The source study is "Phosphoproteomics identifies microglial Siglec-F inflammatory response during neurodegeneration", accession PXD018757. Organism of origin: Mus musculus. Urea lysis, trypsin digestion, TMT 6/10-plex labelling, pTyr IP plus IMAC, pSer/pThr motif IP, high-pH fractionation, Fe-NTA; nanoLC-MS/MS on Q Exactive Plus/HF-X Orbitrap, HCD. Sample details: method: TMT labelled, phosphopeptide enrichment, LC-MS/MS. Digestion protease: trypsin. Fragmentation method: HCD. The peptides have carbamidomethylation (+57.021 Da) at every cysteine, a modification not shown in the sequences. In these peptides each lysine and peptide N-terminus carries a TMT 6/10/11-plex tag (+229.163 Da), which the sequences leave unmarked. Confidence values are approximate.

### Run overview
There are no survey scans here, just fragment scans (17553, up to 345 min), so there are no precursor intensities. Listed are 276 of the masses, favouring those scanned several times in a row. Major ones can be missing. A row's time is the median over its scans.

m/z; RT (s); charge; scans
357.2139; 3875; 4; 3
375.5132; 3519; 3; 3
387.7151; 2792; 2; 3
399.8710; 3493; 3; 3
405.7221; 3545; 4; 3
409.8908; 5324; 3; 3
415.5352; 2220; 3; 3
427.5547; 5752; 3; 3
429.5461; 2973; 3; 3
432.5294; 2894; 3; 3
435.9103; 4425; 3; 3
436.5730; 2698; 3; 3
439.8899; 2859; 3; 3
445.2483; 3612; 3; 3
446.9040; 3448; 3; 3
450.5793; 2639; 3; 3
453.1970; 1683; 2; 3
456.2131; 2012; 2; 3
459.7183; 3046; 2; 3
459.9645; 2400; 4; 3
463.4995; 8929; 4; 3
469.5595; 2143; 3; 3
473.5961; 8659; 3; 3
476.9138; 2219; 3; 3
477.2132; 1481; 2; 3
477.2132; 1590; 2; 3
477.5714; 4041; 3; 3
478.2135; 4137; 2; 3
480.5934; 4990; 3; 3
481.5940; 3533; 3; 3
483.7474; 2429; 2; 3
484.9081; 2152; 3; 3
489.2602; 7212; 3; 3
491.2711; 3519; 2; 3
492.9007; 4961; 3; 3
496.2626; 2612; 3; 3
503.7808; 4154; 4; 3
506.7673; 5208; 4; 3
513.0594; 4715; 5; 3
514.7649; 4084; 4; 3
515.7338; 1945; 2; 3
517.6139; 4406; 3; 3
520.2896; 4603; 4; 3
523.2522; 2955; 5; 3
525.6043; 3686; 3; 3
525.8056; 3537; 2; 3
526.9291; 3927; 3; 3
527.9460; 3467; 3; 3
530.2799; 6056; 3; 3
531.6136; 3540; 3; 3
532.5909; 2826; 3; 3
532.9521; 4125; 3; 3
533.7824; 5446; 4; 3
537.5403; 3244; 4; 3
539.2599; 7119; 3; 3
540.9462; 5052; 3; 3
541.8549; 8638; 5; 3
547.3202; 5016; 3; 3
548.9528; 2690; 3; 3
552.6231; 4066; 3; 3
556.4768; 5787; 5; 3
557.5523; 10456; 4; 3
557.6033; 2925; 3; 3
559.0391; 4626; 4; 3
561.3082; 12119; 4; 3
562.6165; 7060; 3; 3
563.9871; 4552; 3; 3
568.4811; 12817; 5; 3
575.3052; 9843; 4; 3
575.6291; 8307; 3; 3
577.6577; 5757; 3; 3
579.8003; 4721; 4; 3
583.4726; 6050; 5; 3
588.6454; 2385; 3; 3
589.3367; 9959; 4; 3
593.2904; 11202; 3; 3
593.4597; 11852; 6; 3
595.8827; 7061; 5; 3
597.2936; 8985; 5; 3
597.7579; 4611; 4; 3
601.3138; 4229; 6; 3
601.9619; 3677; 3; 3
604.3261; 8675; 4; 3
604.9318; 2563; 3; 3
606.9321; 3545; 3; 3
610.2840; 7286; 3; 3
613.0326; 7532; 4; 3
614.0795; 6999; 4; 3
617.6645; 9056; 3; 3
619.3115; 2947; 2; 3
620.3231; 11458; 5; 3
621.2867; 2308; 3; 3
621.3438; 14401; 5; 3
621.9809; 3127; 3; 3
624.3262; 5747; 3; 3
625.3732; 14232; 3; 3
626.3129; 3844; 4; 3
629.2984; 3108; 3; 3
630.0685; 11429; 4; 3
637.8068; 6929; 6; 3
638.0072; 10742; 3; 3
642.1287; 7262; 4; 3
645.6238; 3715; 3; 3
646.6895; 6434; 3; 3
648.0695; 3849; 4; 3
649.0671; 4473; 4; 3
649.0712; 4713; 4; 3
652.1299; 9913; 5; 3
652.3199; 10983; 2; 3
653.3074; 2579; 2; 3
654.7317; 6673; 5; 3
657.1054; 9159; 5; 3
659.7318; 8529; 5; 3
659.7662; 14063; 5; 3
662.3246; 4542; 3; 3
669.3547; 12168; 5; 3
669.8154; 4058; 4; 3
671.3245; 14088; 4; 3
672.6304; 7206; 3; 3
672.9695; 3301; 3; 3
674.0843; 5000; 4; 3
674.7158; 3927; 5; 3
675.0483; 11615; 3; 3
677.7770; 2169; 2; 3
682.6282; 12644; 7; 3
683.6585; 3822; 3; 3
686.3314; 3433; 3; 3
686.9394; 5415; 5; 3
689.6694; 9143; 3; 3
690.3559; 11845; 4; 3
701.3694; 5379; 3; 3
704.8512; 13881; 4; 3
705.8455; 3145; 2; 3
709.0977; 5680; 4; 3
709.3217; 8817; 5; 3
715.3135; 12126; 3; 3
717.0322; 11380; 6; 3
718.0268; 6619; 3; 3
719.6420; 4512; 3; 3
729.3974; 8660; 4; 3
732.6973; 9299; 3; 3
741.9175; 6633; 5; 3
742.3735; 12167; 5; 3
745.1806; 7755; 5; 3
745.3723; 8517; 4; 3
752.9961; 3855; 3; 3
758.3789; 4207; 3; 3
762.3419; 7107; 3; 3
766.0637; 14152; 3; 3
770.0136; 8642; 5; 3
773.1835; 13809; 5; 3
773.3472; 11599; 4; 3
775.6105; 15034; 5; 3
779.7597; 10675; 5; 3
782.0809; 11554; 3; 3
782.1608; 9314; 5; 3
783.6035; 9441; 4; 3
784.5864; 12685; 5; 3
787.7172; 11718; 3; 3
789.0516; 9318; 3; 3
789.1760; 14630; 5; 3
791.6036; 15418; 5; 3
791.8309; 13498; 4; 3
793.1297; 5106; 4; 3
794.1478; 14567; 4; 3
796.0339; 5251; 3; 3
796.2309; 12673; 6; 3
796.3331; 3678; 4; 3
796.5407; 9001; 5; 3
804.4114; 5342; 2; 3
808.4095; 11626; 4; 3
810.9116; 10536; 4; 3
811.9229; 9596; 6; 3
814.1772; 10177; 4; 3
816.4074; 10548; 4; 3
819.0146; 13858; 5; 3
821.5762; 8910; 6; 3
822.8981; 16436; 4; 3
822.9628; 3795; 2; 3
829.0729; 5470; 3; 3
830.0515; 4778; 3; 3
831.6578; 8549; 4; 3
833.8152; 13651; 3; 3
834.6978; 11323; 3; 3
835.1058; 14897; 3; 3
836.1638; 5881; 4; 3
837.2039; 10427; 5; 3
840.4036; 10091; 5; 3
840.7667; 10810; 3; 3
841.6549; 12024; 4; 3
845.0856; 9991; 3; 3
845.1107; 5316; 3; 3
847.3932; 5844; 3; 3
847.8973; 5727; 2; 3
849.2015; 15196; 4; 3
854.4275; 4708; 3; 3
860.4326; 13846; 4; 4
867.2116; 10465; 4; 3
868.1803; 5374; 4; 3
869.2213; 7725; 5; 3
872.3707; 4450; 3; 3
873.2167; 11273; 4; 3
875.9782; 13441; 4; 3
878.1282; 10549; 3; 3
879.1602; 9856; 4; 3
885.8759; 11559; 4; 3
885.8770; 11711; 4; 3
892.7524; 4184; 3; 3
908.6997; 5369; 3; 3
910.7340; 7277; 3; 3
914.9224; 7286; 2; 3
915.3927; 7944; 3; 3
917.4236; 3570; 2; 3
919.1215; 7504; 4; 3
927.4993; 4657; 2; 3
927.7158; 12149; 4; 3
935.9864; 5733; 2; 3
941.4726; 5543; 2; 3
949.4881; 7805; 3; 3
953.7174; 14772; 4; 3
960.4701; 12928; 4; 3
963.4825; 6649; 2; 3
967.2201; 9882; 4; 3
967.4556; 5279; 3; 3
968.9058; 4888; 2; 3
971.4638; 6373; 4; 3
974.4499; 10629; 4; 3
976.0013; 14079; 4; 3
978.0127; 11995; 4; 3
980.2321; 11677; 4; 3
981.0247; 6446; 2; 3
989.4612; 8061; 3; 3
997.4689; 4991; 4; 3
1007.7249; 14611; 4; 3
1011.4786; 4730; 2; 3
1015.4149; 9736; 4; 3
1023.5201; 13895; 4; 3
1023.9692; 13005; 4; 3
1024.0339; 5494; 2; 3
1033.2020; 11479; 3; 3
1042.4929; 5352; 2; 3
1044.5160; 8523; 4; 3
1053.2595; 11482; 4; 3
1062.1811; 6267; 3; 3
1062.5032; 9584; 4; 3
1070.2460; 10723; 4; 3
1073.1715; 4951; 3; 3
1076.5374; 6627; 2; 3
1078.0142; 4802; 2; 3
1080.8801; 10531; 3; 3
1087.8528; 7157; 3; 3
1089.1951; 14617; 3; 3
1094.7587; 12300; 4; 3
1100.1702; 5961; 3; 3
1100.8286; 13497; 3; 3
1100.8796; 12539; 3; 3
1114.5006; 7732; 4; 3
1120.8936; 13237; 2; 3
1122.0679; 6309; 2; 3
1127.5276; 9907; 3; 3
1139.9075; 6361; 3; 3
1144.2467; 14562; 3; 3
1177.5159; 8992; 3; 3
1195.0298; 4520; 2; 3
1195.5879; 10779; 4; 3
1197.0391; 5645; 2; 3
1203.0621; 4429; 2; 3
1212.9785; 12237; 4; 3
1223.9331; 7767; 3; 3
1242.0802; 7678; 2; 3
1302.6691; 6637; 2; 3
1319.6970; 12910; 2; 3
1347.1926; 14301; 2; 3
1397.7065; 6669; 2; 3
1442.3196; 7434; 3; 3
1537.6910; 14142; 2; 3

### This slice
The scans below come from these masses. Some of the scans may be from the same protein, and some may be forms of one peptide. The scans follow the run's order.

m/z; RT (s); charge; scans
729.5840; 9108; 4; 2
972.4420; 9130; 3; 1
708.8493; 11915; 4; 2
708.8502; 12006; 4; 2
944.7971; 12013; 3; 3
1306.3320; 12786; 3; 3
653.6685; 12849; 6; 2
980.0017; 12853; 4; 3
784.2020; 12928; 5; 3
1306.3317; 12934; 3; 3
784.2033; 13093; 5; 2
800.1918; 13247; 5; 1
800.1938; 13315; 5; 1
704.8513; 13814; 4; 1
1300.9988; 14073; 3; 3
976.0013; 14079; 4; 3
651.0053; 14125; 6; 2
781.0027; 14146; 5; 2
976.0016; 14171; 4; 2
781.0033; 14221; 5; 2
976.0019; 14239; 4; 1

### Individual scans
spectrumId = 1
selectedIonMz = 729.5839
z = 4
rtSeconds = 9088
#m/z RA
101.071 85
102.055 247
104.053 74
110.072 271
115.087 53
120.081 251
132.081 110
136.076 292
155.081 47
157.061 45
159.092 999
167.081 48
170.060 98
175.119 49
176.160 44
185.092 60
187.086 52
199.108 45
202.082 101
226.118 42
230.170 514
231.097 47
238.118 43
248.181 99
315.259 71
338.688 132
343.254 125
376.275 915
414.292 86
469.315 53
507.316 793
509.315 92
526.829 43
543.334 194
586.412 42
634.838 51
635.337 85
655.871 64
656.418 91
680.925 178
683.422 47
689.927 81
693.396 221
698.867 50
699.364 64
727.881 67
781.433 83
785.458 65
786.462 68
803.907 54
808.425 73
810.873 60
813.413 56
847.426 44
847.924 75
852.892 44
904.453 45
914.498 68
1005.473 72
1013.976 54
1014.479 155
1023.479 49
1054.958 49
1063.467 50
Fragment ions: imm. Q 101.07 | imm. E 102.06 | imm. M 104.05 | imm. W 159.09 | internal SN 202.08 | whole tag 230.17 | a1 315.26 | y3-NH3++ 338.69 | b1 343.25 | y1 376.28 | b2 414.29 | y2 507.32 | b3 543.33 | b9-H3PO4++ 634.84 | b4 656.42 | y3 693.40 | b10-H3PO4++ 698.87 | b10-H3PO4++ 13C 699.36 | b5 785.46 | y4 808.43 | b12-H3PO4++ 810.87 | b6 914.50
Assignment: IAELEEERS[Phospho]QGS[Phospho]TSNSDWMK [0.55] / IAELEEERS[Phospho]QGSTS[Phospho]NSDWMK [0.15] / IAELEEERS[Phospho]QGSTSNS[Phospho]DWMK [0.15] / IAELEEERS[Phospho]QGST[Phospho]SNSDWMK [0.10]
Positional isomers that this scan does not fully resolve.

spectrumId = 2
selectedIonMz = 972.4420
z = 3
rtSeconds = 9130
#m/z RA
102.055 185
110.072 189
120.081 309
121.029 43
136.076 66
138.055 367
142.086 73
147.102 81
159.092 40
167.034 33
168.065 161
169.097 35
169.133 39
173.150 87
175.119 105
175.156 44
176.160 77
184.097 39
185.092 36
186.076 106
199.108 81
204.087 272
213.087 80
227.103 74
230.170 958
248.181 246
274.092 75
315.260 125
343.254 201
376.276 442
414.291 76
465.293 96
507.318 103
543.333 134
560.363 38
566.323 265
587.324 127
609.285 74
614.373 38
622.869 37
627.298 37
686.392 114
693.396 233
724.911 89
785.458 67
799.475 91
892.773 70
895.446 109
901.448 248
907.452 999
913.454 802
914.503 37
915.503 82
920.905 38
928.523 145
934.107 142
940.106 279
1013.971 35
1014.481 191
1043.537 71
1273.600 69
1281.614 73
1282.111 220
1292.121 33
Fragment ions: imm. E 102.06 | imm. W 159.09 | whole tag 230.17 | a1 315.26 | b1 343.25 | y1 376.28 | b2 414.29 | y2 507.32 | b3 543.33 | y3 693.40 | b5 785.46 | y5 895.45 | b6 914.50 | b7 1043.54
Assignment: IAELEEERSQGS[Phospho]TS[Phospho]NSDWMK [0.15] / IAELEEERS[Phospho]QGSTS[Phospho]NSDWMK [0.15] / IAELEEERS[Phospho]QGS[Phospho]TSNSDWMK [0.15] / IAELEEERSQGST[Phospho]S[Phospho]NSDWMK [0.15]
Positional isomers that this scan does not fully resolve.

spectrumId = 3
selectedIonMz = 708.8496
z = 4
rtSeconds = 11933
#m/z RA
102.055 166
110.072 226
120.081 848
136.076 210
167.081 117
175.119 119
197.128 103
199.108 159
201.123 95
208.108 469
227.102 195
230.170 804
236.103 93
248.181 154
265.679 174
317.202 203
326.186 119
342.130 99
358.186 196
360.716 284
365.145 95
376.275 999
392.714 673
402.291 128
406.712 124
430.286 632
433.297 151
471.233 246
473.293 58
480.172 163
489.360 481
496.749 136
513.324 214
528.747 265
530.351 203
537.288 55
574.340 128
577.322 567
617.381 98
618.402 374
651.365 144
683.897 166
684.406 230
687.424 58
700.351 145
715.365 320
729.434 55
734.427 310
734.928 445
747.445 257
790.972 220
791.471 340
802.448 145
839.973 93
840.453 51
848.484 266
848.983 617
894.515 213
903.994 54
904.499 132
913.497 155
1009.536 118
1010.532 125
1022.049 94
Fragment ions: imm. E 102.06 | imm. F 120.08 | whole tag 230.17 | b1 317.20 | internal PED 342.13 | y1 376.28 | a2 402.29 | b2 430.29 | y2 489.36 | b3-CH4SO 513.32 | internal TKD 574.34 | b3 577.32 | y3 618.40 | y7++ 683.90 | internal DLTK 687.42 | y4-H2O 729.43 | y8++ 734.43 | y8++ 13C 734.93 | y4 747.45 | y9++ 790.97 | y9++ 13C 791.47 | y10-NH3++ 839.97 | y10++ 848.48 | y5 894.52 | y11-H2O++ 903.99 | y11-NH3++ 904.50 | y6 1009.54 | y6 13C 1010.53
Assignment: SLM[Oxidation]S[Phospho]S[Phospho]PEDLTKDFEELK [0.99]

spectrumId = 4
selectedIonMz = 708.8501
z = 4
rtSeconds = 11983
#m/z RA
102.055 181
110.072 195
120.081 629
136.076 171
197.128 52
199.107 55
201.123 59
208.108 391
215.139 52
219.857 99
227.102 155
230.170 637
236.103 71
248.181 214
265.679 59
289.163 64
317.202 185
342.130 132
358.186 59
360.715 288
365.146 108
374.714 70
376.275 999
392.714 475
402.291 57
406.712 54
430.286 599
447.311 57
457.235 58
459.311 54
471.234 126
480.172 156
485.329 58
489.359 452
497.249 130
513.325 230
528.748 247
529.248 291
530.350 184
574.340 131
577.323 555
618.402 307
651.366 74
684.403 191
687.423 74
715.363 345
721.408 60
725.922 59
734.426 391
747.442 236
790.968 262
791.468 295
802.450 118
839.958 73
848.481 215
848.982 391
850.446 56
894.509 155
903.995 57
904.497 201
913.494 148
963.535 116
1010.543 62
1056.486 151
The same precursor as scan 3. The peaks in common include scan 3's y1, y2, y3, y4, y5, y8++, y9++ and y10++.
Fragment ions: imm. E 102.06 | imm. F 120.08 | internal LT-H2O 197.13 | internal PE-CO 199.11 | internal LT 215.14 | internal PE 227.10 | whole tag 230.17 | b1 317.20 | internal PED 342.13 | y1 376.28 | a2 402.29 | b2 430.29 | internal TK 459.31 | y2 489.36 | b3-CH4SO 513.33 | internal TKD 574.34 | b3 577.32 | y3 618.40 | internal DLTK 687.42 | internal TKDF 721.41 | y8++ 734.43 | y4 747.44 | y9++ 790.97 | y9++ 13C 791.47 | y10++ 848.48 | y10++ 13C 848.98 | y5 894.51 | y11-H2O++ 904.00 | y11-NH3++ 904.50
Assignment: SLM[Oxidation]S[Phospho]S[Phospho]PEDLTKDFEELK [0.99]

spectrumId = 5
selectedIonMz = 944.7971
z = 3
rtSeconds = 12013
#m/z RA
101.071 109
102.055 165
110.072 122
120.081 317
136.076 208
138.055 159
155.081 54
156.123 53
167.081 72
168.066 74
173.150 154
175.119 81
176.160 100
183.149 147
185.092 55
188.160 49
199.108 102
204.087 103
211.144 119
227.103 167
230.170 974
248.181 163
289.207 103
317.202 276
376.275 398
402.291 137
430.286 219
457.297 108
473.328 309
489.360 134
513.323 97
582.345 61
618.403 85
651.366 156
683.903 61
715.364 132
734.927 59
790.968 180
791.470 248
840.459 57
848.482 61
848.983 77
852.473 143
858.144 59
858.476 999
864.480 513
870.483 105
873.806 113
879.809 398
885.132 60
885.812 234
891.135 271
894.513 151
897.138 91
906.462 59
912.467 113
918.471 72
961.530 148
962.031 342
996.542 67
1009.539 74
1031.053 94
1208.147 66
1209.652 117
Same neutral mass as scan 3, at another charge. Recurring here: scan 3's y1, y2, y3, y5, y6, y7++, y9++ and y10++.
Fragment ions: imm. E 102.06 | imm. F 120.08 | whole tag 230.17 | a1 289.21 | b1 317.20 | y1 376.28 | a2 402.29 | b2 430.29 | y2 489.36 | b3-CH4SO 513.32 | y3 618.40 | y7++ 683.90 | y9++ 790.97 | y9++ 13C 791.47 | y10++ 848.48 | y10++ 13C 848.98 | y5 894.51 | y12++ 961.53 | y6 1009.54
Assignment: SLM[Oxidation]S[Phospho]S[Phospho]PEDLTKDFEELK [0.99]

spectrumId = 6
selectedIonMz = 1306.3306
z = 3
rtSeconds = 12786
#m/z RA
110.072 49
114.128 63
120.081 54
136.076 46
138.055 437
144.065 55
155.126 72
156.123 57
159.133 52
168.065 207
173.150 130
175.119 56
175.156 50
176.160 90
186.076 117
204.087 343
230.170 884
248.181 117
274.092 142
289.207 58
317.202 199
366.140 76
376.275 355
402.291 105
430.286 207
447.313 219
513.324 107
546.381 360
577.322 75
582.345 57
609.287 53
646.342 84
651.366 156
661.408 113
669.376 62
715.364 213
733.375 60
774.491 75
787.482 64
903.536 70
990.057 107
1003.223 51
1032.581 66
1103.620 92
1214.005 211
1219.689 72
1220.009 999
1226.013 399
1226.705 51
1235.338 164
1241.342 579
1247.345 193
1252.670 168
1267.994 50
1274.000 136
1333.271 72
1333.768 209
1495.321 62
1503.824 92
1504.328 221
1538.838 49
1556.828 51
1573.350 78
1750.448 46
Relative to scan 4, this peptide measures about 1084.60 Da heavier. Shared peaks include that scan's b1, b2, b3 and y1. Moved by the same mass, divided by the ion's charge: scan 4's y9++ to 1333.27 (y17++ here).
Fragment ions: imm. F 120.08 | whole tag 230.17 | a1 289.21 | b1 317.20 | y1 376.28 | a2 402.29 | b2 430.29 | y2 447.31 | b3-CH4SO 513.32 | y3 546.38 | b3 577.32 | b4-H3PO4 646.34 | y4 661.41 | y5 774.49 | y10++ 787.48 | y6 903.54 | y13++ 990.06 | y7 1032.58 | y8 1103.62 | y17++ 1333.27 | y17++ 13C 1333.77 | y20-NH3++ 1495.32 | y20++ 1503.82 | y20++ 13C 1504.33
Assignment: SLM[Oxidation]S[Phospho]S[Phospho]PEDLTKDFEELKAEEIDVAK [0.90] / SLM[Oxidation]SS[Phospho]PEDLT[Phospho]KDFEELKAEEIDVAK [0.05]
Positional isomers that this scan does not fully resolve.

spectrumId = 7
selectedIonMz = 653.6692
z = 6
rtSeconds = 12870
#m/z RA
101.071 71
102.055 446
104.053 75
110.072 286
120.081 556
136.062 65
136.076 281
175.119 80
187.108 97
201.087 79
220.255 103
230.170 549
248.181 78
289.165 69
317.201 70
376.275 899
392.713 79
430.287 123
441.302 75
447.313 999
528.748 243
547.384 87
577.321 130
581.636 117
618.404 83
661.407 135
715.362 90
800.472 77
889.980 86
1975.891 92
The same neutral mass as scan 6, at another charge. Shared peaks include scan 6's b1, b2, b3, y1, y2 and y4.
Fragment ions: imm. E 102.06 | imm. M 104.05 | imm. F 120.08 | internal AE 201.09 | whole tag 230.17 | b1 317.20 | y1 376.28 | b2 430.29 | y2 447.31 | b3 577.32 | y4 661.41
Assignment: SLM[Oxidation]S[Phospho]S[Phospho]PEDLTKDFEELKAEEIDVAK [0.70] / SLM[Oxidation]SS[Phospho]PEDLT[Phospho]KDFEELKAEEIDVAK [0.15]
Positional isomers that this scan does not fully resolve.

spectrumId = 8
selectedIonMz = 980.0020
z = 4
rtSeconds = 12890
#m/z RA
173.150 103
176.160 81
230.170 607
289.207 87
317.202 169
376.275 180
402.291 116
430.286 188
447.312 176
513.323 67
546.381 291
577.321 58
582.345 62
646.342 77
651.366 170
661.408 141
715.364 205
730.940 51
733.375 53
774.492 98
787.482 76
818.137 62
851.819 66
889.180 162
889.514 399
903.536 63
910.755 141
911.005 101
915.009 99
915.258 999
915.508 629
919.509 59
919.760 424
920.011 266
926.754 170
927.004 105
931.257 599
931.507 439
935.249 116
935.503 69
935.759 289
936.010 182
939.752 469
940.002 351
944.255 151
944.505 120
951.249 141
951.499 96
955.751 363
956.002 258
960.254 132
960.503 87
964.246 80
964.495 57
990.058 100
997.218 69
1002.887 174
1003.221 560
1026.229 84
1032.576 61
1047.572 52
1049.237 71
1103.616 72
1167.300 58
Fragment ions: whole tag 230.17 | a1 289.21 | b1 317.20 | y1 376.28 | a2 402.29 | b2 430.29 | y2 447.31 | b3-CH4SO 513.32 | y3 546.38 | b3 577.32 | b4-H2O 646.34 | y4 661.41 | y9++ 730.94 | b5-H3PO4 733.38 | y5 774.49 | y10++ 787.48 | y6 903.54 | y13++ 990.06 | y7 1032.58 | y14++ 1047.57 | y8 1103.62
Assignment: SLM[Oxidation]SS[Phospho]PEDLT[Phospho]KDFEELKAEEIDVAK [0.45] / SLM[Oxidation]S[Phospho]S[Phospho]PEDLTKDFEELKAEEIDVAK [0.40] / SLM[Oxidation]S[Phospho]SPEDLT[Phospho]KDFEELKAEEIDVAK [0.15]
Positional isomers that this scan does not fully resolve.

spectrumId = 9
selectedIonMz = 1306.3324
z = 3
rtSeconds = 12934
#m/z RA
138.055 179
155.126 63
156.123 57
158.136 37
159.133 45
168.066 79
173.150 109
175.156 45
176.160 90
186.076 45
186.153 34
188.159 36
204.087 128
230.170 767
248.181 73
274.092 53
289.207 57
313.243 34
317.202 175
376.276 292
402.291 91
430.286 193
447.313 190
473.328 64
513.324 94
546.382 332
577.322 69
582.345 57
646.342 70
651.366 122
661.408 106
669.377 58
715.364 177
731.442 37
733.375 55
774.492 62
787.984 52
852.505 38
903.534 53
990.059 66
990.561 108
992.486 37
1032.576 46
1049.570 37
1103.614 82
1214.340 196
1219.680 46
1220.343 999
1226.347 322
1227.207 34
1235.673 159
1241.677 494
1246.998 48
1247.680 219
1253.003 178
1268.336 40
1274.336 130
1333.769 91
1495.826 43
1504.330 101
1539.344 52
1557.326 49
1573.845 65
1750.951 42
Fragment ions: whole tag 230.17 | a1 289.21 | b1 317.20 | y1 376.28 | a2 402.29 | b2 430.29 | y2 447.31 | b3-CH4SO 513.32 | y3 546.38 | b3 577.32 | b4-H2O 646.34 | y4 661.41 | b5-H3PO4 733.38 | y5 774.49 | y6 903.53 | y13++ 990.06 | y13++ 13C 990.56 | y7 1032.58 | y8 1103.61
Assignment: SLM[Oxidation]SS[Phospho]PEDLT[Phospho]KDFEELKAEEIDVAK [0.50] / SLM[Oxidation]S[Phospho]SPEDLT[Phospho]KDFEELKAEEIDVAK [0.35] / SLM[Oxidation]S[Phospho]S[Phospho]PEDLTKDFEELKAEEIDVAK [0.15]
Positional isomers that this scan does not fully resolve.

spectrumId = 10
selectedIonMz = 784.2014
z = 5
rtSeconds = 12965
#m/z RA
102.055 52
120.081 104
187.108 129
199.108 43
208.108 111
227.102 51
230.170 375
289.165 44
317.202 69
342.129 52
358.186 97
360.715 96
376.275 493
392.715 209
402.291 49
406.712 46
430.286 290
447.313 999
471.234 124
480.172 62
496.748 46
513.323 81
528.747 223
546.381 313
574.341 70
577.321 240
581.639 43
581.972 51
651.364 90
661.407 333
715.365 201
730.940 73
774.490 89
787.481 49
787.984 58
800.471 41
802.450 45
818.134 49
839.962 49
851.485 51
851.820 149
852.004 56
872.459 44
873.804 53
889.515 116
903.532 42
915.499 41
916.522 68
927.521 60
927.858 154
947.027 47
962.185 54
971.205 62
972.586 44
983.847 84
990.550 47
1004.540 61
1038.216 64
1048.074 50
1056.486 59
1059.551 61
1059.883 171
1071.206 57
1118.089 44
The same neutral mass as scan 6, at another charge, but 3 min later. The peaks in common include scan 6's b3, y1, y2, y3, y4, y5, y6 and y10++.
Fragment ions: imm. E 102.06 | imm. F 120.08 | internal PE-CO 199.11 | internal PE 227.10 | whole tag 230.17 | b1 317.20 | internal PED 342.13 | y1 376.28 | a2 402.29 | b2 430.29 | y2 447.31 | b3-CH4SO 513.32 | y3 546.38 | internal TKD 574.34 | b3 577.32 | y4 661.41 | y9++ 730.94 | y5 774.49 | y10++ 787.48 | y10++ 13C 787.98 | y16+++ 851.49 | y16+++ 13C 851.82 | y11++ 852.00 | y6 903.53 | y12++ 916.52 | y18+++ 927.52 | y18+++ 13C 927.86
Assignment: SLM[Oxidation]S[Phospho]S[Phospho]PEDLTKDFEELKAEEIDVAK [0.80] / SLM[Oxidation]SS[Phospho]PEDLT[Phospho]KDFEELKAEEIDVAK [0.15]
Positional isomers that this scan does not fully resolve.

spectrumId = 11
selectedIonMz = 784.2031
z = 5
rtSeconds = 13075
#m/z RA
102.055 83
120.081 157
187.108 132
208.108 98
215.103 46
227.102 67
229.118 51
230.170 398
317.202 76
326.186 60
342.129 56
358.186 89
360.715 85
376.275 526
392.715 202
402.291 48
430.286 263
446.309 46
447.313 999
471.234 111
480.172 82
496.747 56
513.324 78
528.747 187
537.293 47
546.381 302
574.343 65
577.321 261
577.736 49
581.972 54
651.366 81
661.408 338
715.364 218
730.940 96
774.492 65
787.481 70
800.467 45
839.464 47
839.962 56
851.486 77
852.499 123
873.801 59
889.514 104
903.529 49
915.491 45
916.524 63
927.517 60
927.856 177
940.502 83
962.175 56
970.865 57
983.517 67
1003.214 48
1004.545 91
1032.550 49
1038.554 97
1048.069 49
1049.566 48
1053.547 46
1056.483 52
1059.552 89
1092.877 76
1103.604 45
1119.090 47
The same neutral mass as scan 6, at another charge, but 5 min later. Shared peaks include scan 6's y1, y2, y3, y4, y5, y6, y8 and y10++.
Fragment ions: imm. E 102.06 | imm. F 120.08 | internal DV-CO 187.11 | internal DV 215.10 | internal PE 227.10 | internal DL 229.12 | whole tag 230.17 | b1 317.20 | internal PED 342.13 | y1 376.28 | a2 402.29 | b2 430.29 | y2 447.31 | b3-CH4SO 513.32 | y3 546.38 | internal TKD 574.34 | b3 577.32 | y4 661.41 | y9++ 730.94 | y5 774.49 | y10++ 787.48 | y16+++ 851.49 | y6 903.53 | y12++ 916.52 | y18+++ 927.52 | y18+++ 13C 927.86 | y8 1103.60
Assignment: SLM[Oxidation]S[Phospho]S[Phospho]PEDLTKDFEELKAEEIDVAK [0.95]

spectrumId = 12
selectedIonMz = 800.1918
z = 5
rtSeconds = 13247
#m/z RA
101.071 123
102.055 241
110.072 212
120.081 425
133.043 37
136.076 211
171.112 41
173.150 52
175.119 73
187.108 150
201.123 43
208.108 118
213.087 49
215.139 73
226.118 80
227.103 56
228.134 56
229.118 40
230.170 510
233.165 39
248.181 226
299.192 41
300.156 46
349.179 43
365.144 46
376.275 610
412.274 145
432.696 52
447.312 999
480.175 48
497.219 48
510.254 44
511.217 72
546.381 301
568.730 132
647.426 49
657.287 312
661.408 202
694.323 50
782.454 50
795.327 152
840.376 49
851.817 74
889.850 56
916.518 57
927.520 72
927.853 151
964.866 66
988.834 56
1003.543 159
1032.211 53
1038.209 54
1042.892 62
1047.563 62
Relative to scan 11, this peptide measures about 79.94 Da heavier. Shared peaks include scan 11's y1, y2, y3, y4, y12++ and y18+++.
Fragment ions: imm. E 102.06 | imm. F 120.08 | internal VA 171.11 | internal DL-CO 201.12 | internal LT 215.14 | internal PE 227.10 | internal DL 229.12 | whole tag 230.17 | y1 376.28 | b2-H3PO4 412.27 | y2 447.31 | b2 510.25 | y3 546.38 | b3 657.29 | y4 661.41 | y12++ 916.52 | y18+++ 927.52 | y18+++ 13C 927.85 | y14++ 1047.56
Assignment: S[Phospho]LM[Oxidation]S[Phospho]S[Phospho]PEDLTKDFEELKAEEIDVAK [0.70] / S[Phospho]LM[Oxidation]SS[Phospho]PEDLT[Phospho]KDFEELKAEEIDVAK [0.15]
Positional isomers that this scan does not fully resolve.

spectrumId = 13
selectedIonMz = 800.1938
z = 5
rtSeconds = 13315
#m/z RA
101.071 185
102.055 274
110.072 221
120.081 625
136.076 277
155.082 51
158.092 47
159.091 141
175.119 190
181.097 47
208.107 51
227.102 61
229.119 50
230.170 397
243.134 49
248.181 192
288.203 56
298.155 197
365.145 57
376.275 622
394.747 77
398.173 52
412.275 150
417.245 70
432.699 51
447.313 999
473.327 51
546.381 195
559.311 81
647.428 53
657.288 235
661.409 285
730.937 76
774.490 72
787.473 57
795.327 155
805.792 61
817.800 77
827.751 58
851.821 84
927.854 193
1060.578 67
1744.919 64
Relative to scan 11, the neutral mass is about 79.95 Da heavier. The peaks in common include scan 11's y1, y2, y3, y4, y5, y9++ and y10++. Moved by the same mass: that scan's b3 to 657.29.
Fragment ions: imm. E 102.06 | imm. F 120.08 | internal PE 227.10 | internal DL 229.12 | whole tag 230.17 | internal EL 243.13 | y1 376.28 | b2-H3PO4 412.28 | y2 447.31 | y3 546.38 | b3-H3PO4 559.31 | b3 657.29 | y4 661.41 | y9++ 730.94 | y5 774.49 | y10++ 787.47 | y15+++ 817.80
Assignment: S[Phospho]LM[Oxidation]S[Phospho]S[Phospho]PEDLTKDFEELKAEEIDVAK [0.65] / S[Phospho]LM[Oxidation]SS[Phospho]PEDLT[Phospho]KDFEELKAEEIDVAK [0.20]
Positional isomers that this scan does not fully resolve.

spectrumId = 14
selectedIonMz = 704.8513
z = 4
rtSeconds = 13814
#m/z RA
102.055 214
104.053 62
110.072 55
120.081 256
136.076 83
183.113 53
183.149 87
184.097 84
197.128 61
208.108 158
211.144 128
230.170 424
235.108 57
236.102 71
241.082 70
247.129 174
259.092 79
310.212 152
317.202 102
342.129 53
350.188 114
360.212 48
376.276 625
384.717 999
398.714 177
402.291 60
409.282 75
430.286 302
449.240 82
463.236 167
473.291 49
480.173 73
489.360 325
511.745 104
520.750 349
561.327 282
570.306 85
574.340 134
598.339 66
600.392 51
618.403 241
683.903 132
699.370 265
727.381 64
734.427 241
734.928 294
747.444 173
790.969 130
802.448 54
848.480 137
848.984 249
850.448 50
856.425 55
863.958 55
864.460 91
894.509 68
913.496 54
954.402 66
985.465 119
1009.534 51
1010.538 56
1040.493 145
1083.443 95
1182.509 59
Against scan 3, the neutral mass is about 15.99 Da lighter. Recurring here: scan 3's y3, y4, y5, y6, y7++, y8++, y9++ and y10++. Shifted by that mass: that scan's b3 to 561.33.
Fragment ions: imm. E 102.06 | imm. M 104.05 | imm. F 120.08 | whole tag 230.17 | b1 317.20 | internal PED 342.13 | y1 376.28 | a2 402.29 | b2 430.29 | y2 489.36 | b3 561.33 | internal TKD 574.34 | y3-H2O 600.39 | y3 618.40 | y7++ 683.90 | y8++ 734.43 | y8++ 13C 734.93 | y4 747.44 | y9++ 790.97 | y10++ 848.48 | y10++ 13C 848.98 | y5 894.51 | y6 1009.53 | y6 13C 1010.54
Assignment: SLMS[Phospho]S[Phospho]PEDLTKDFEELK [0.99]

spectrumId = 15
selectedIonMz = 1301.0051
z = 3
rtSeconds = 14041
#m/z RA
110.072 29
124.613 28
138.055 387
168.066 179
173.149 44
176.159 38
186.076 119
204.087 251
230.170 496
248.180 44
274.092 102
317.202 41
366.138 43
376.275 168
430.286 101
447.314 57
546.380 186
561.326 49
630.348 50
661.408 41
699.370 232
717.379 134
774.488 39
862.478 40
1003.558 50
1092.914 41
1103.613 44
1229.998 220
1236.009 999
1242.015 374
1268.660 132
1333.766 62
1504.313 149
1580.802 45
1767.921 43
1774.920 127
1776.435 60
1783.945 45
Compared with scan 6, this peptide measures about 15.98 Da lighter. Shared peaks include scan 6's b1, b2, y1, y2, y3, y4, y5 and y8.
Fragment ions: whole tag 230.17 | b1 317.20 | y1 376.28 | b2 430.29 | y2 447.31 | y3 546.38 | b3 561.33 | b4-H2O 630.35 | y4 661.41 | b5-H3PO4 717.38 | y5 774.49 | y8 1103.61
Assignment: SLMSS[Phospho]PEDLT[Phospho]KDFEELKAEEIDVAK [0.50] / SLMS[Phospho]SPEDLT[Phospho]KDFEELKAEEIDVAK [0.30] / SLMS[Phospho]S[Phospho]PEDLTKDFEELKAEEIDVAK [0.10]
Positional isomers that this scan does not fully resolve.

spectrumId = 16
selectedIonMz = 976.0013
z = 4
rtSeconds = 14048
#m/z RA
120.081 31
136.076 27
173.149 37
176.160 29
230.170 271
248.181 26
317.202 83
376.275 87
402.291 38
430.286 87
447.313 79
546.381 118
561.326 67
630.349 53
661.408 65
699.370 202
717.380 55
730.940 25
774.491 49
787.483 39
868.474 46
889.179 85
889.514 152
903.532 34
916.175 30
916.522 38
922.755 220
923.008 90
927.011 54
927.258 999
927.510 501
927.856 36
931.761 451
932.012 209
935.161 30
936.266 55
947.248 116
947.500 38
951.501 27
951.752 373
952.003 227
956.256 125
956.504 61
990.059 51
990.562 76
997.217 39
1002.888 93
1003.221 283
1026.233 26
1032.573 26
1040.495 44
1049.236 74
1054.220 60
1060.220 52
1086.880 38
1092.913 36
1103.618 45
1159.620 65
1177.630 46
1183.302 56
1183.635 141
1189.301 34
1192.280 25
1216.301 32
Relative to scan 6, the neutral mass is about 15.99 Da lighter. The peaks in common include that scan's y3, y4, y5, y6, y7, y8, y10++ and y13++. Moved by the same mass: that scan's b3 to 561.33.
Fragment ions: imm. F 120.08 | whole tag 230.17 | b1 317.20 | y1 376.28 | a2 402.29 | b2 430.29 | y2 447.31 | y3 546.38 | b3 561.33 | b4-H2O 630.35 | y4 661.41 | b5-H3PO4 717.38 | y9++ 730.94 | y5 774.49 | y10++ 787.48 | y6 903.53 | y12++ 916.52 | precursor-H3PO4++++ 951.50 | y13++ 990.06 | y13++ 13C 990.56 | y7 1032.57 | y8 1103.62
Assignment: SLMSS[Phospho]PEDLT[Phospho]KDFEELKAEEIDVAK [0.55] / SLMS[Phospho]SPEDLT[Phospho]KDFEELKAEEIDVAK [0.30] / SLMS[Phospho]S[Phospho]PEDLTKDFEELKAEEIDVAK [0.15]
Positional isomers that this scan does not fully resolve.

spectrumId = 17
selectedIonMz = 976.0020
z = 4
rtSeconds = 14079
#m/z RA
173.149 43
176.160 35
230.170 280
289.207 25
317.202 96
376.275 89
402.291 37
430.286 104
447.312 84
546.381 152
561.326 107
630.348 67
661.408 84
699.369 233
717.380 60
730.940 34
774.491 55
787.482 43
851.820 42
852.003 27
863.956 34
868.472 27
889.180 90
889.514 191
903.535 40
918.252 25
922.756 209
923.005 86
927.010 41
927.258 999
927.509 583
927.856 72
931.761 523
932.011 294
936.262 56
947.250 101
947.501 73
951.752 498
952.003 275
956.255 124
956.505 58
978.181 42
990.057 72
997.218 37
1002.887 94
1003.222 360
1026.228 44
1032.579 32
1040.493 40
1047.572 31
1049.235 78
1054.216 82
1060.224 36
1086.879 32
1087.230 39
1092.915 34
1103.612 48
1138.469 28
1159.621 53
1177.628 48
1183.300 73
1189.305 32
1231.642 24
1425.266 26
Fragment ions: whole tag 230.17 | a1 289.21 | b1 317.20 | y1 376.28 | a2 402.29 | b2 430.29 | y2 447.31 | y3 546.38 | b3 561.33 | b4-H3PO4 630.35 | y4 661.41 | y9++ 730.94 | y5 774.49 | y10++ 787.48 | y11++ 852.00 | y17+++ 889.18 | y17+++ 13C 889.51 | y6 903.54 | y13++ 990.06 | y20+++ 1002.89 | y7 1032.58 | y14++ 1047.57 | y8 1103.61 | b8-H3PO4 1138.47
Assignment: SLMS[Phospho]S[Phospho]PEDLTKDFEELKAEEIDVAK [0.45] / SLMSS[Phospho]PEDLT[Phospho]KDFEELKAEEIDVAK [0.35] / SLMS[Phospho]SPEDLT[Phospho]KDFEELKAEEIDVAK [0.20]
Positional isomers that this scan does not fully resolve.

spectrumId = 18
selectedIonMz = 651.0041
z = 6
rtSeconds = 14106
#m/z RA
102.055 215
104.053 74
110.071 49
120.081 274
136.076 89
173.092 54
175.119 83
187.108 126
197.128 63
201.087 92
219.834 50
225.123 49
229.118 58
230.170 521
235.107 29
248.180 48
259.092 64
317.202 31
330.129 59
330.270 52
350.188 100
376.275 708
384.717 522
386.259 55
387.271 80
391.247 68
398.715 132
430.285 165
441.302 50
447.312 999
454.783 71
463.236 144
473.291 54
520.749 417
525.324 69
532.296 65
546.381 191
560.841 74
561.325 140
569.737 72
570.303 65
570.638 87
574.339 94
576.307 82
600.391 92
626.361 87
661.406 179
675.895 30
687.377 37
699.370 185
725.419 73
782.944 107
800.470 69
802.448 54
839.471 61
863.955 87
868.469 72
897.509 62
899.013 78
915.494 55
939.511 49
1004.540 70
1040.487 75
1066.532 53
Compared with scan 6, the neutral mass is about 15.99 Da lighter. Shared peaks include scan 6's b1, b2, y1, y2, y3 and y4. Moved by the same mass: that scan's b3 to 561.33.
Fragment ions: imm. E 102.06 | imm. M 104.05 | imm. F 120.08 | whole tag 230.17 | b1 317.20 | internal AEE 330.13 | y1 376.28 | b2 430.29 | y2 447.31 | y10+++ 525.32 | y3 546.38 | b3 561.33 | internal TKD 574.34 | internal ELK 600.39 | y4 661.41
Assignment: SLMS[Phospho]S[Phospho]PEDLTKDFEELKAEEIDVAK [0.85]

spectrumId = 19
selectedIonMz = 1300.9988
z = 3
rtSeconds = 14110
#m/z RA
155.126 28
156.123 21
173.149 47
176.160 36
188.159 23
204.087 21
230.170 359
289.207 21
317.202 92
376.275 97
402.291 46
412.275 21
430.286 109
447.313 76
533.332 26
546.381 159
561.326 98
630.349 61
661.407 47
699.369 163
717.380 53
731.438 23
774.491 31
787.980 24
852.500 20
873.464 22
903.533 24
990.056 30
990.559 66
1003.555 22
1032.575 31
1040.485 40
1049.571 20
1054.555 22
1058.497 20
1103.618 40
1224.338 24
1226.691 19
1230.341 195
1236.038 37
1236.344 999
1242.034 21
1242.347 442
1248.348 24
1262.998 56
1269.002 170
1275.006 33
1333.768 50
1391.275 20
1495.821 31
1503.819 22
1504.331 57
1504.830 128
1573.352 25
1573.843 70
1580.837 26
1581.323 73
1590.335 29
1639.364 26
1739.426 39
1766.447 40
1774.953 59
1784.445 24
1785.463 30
The same neutral mass as scan 18, at another charge and at about the same time. A modification may sit on another residue here, which would move the fragments between the two sites. Recurring here: that scan's b1, b2, b3, y1, y2, y3 and y4.
Fragment ions: whole tag 230.17 | a1 289.21 | b1 317.20 | y1 376.28 | a2 402.29 | b2-H2O 412.28 | b2 430.29 | y2 447.31 | a3 533.33 | y3 546.38 | b3 561.33 | b4-H2O 630.35 | y4 661.41 | b5-H3PO4 717.38 | y5 774.49 | y6 903.53 | y13++ 990.06 | y13++ 13C 990.56 | y7 1032.58 | b8-H3PO4 1058.50 | y8 1103.62
Assignment: SLMSS[Phospho]PEDLT[Phospho]KDFEELKAEEIDVAK [0.50] / SLMS[Phospho]SPEDLT[Phospho]KDFEELKAEEIDVAK [0.45]
Positional isomers that this scan does not fully resolve.

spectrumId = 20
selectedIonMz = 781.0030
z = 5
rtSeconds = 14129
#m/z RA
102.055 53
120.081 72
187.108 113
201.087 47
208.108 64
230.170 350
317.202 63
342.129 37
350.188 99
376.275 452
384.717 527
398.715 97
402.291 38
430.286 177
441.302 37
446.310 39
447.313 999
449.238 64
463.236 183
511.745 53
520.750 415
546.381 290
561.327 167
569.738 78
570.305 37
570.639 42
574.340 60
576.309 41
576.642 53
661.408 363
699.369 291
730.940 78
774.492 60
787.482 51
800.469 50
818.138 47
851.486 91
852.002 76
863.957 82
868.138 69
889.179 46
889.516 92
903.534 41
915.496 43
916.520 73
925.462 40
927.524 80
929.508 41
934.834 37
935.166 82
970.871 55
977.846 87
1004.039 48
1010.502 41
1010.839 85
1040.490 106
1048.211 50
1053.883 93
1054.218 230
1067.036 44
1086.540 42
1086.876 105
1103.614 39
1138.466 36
The same neutral mass as scan 18, at another charge and at about the same time. Shared peaks include scan 18's b1, b2, b3, y1, y2, y3 and y4.
Fragment ions: imm. E 102.06 | imm. F 120.08 | internal AE 201.09 | whole tag 230.17 | b1 317.20 | internal PED 342.13 | y1 376.28 | a2 402.29 | b2 430.29 | y2 447.31 | y3 546.38 | b3 561.33 | internal TKD 574.34 | y4 661.41 | y9++ 730.94 | y5 774.49 | y10++ 787.48 | y16+++ 851.49 | y11++ 852.00 | y17+++ 889.18 | y17+++ 13C 889.52 | y6 903.53 | y12++ 916.52 | y18+++ 927.52 | y8 1103.61 | b8-H3PO4 1138.47
Assignment: SLMS[Phospho]S[Phospho]PEDLTKDFEELKAEEIDVAK [0.98]

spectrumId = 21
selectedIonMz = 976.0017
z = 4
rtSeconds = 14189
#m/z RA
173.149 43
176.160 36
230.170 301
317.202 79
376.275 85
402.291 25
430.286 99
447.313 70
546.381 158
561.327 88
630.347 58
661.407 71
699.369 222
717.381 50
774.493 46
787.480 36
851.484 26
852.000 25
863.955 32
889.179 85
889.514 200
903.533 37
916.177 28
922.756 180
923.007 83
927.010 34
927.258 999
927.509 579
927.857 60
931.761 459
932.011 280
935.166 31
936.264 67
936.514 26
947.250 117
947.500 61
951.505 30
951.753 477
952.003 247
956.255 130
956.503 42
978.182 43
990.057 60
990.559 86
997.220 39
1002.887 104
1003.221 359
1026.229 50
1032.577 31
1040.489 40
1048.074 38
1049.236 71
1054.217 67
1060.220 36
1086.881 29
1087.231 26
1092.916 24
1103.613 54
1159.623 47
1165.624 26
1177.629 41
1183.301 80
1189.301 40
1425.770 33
The same neutral mass as scan 20, in a different charge state. A modification may sit on another residue here, which would move the fragments between the two sites. Recurring here: that scan's y2, y3, y4, y5, y6, y8, y10++ and y11++.
Fragment ions: whole tag 230.17 | b1 317.20 | y1 376.28 | a2 402.29 | b2 430.29 | y2 447.31 | y3 546.38 | b3 561.33 | b4-H2O 630.35 | y4 661.41 | b5-H3PO4 717.38 | y5 774.49 | y10++ 787.48 | y11++ 852.00 | y6 903.53 | precursor-H3PO4++++ 951.51 | y13++ 990.06 | y13++ 13C 990.56 | y7 1032.58 | y8 1103.61
Assignment: SLMSS[Phospho]PEDLT[Phospho]KDFEELKAEEIDVAK [0.55] / SLMS[Phospho]SPEDLT[Phospho]KDFEELKAEEIDVAK [0.30] / SLMS[Phospho]S[Phospho]PEDLTKDFEELKAEEIDVAK [0.15]
Positional isomers that this scan does not fully resolve.

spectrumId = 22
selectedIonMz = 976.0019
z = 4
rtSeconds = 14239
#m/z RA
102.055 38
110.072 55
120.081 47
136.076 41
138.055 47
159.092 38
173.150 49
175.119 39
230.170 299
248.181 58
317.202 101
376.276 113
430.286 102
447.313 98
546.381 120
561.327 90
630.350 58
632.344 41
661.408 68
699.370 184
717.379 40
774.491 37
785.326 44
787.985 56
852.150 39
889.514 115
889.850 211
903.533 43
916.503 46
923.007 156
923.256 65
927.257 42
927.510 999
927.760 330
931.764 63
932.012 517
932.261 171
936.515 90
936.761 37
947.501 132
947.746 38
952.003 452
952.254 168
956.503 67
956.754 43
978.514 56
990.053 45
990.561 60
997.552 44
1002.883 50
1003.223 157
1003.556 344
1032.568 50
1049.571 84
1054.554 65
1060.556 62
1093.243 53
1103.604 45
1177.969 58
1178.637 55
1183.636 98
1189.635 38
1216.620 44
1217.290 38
Fragment ions: imm. E 102.06 | imm. F 120.08 | whole tag 230.17 | b1 317.20 | y1 376.28 | b2 430.29 | y2 447.31 | y3 546.38 | b3 561.33 | b4-H2O 630.35 | y4 661.41 | b5-H3PO4 717.38 | y5 774.49 | y6 903.53 | y13++ 990.05 | y13++ 13C 990.56 | y7 1032.57 | y8 1103.60
Assignment: SLMSS[Phospho]PEDLT[Phospho]KDFEELKAEEIDVAK [0.45] / SLMS[Phospho]SPEDLT[Phospho]KDFEELKAEEIDVAK [0.25] / SLMS[Phospho]S[Phospho]PEDLTKDFEELKAEEIDVAK [0.15]
Positional isomers that this scan does not fully resolve.

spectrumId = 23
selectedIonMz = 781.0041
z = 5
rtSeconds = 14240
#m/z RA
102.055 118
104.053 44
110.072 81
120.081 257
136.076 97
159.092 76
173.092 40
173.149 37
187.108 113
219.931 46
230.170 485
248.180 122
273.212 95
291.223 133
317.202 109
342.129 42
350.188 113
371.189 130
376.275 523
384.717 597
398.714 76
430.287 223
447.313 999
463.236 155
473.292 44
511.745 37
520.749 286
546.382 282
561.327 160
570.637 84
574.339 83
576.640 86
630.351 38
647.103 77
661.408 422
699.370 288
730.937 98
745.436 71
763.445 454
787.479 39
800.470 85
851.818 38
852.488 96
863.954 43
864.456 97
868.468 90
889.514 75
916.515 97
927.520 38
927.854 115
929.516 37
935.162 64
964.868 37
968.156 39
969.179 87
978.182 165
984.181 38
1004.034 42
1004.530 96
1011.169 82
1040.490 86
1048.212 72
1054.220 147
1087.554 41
The same neutral mass as scan 18, at another charge, but 2 min later. Recurring here: scan 18's b1, b2, b3, y1, y2, y3 and y4.
Fragment ions: imm. E 102.06 | imm. M 104.05 | imm. F 120.08 | whole tag 230.17 | b1 317.20 | internal PED 342.13 | y1 376.28 | b2 430.29 | y2 447.31 | y3 546.38 | b3 561.33 | internal TKD 574.34 | b4-H3PO4 630.35 | y4 661.41 | y9++ 730.94 | y10++ 787.48 | y18+++ 927.52 | y18+++ 13C 927.85
Assignment: SLMS[Phospho]S[Phospho]PEDLTKDFEELKAEEIDVAK [0.85] / SLMSS[Phospho]PEDLT[Phospho]KDFEELKAEEIDVAK [0.10]
Positional isomers that this scan does not fully resolve.

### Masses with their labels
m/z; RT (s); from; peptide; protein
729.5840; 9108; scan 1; IAELEEERS[Phospho]QGS[Phospho]TSNSDWMK (site uncertain); Map1b
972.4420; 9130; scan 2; IAELEEERSQGS[Phospho]TS[Phospho]NSDWMK (only a guess); Map1b, if the peptide is right
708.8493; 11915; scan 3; SLM[Oxidation]S[Phospho]S[Phospho]PEDLTKDFEELK; Map1b
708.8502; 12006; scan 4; SLM[Oxidation]S[Phospho]S[Phospho]PEDLTKDFEELK; Map1b
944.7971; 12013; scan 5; SLM[Oxidation]S[Phospho]S[Phospho]PEDLTKDFEELK; Map1b
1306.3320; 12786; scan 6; SLM[Oxidation]S[Phospho]S[Phospho]PEDLTKDFEELKAEEIDVAK (site uncertain); Map1b
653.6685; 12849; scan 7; SLM[Oxidation]S[Phospho]S[Phospho]PEDLTKDFEELKAEEIDVAK (site uncertain); Map1b
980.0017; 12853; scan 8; SLM[Oxidation]SS[Phospho]PEDLT[Phospho]KDFEELKAEEIDVAK (site uncertain); Map1b
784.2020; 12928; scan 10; SLM[Oxidation]S[Phospho]S[Phospho]PEDLTKDFEELKAEEIDVAK (site uncertain); Map1b
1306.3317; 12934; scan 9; SLM[Oxidation]SS[Phospho]PEDLT[Phospho]KDFEELKAEEIDVAK (site uncertain); Map1b
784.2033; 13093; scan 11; SLM[Oxidation]S[Phospho]S[Phospho]PEDLTKDFEELKAEEIDVAK; Map1b
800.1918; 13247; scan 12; S[Phospho]LM[Oxidation]S[Phospho]S[Phospho]PEDLTKDFEELKAEEIDVAK (site uncertain); Map1b
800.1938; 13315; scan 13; S[Phospho]LM[Oxidation]S[Phospho]S[Phospho]PEDLTKDFEELKAEEIDVAK (site uncertain); Map1b
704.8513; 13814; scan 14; SLMS[Phospho]S[Phospho]PEDLTKDFEELK; Map1b
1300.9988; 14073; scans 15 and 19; SLMSS[Phospho]PEDLT[Phospho]KDFEELKAEEIDVAK (site uncertain); Map1b
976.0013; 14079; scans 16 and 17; SLMSS[Phospho]PEDLT[Phospho]KDFEELKAEEIDVAK (site uncertain); Map1b
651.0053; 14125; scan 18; SLMS[Phospho]S[Phospho]PEDLTKDFEELKAEEIDVAK; Map1b
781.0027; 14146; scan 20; SLMS[Phospho]S[Phospho]PEDLTKDFEELKAEEIDVAK; Map1b
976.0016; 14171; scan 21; SLMSS[Phospho]PEDLT[Phospho]KDFEELKAEEIDVAK (site uncertain); Map1b
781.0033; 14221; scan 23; SLMS[Phospho]S[Phospho]PEDLTKDFEELKAEEIDVAK (site uncertain); Map1b
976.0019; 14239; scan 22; SLMSS[Phospho]PEDLT[Phospho]KDFEELKAEEIDVAK (site uncertain); Map1b

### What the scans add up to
- Scans 1, 3, 4, 5, 6, 7, 8, 9, 10, 11, 12, 13, 14, 15, 16, 17, 18, 19, 20, 21, 22 and 23: 3 peptides of Microtubule-associated protein 1B (Map1b, P14873). These scans cover residues 328-347 and 825-849 of its 2464 residues. Scan 2 may belong here too.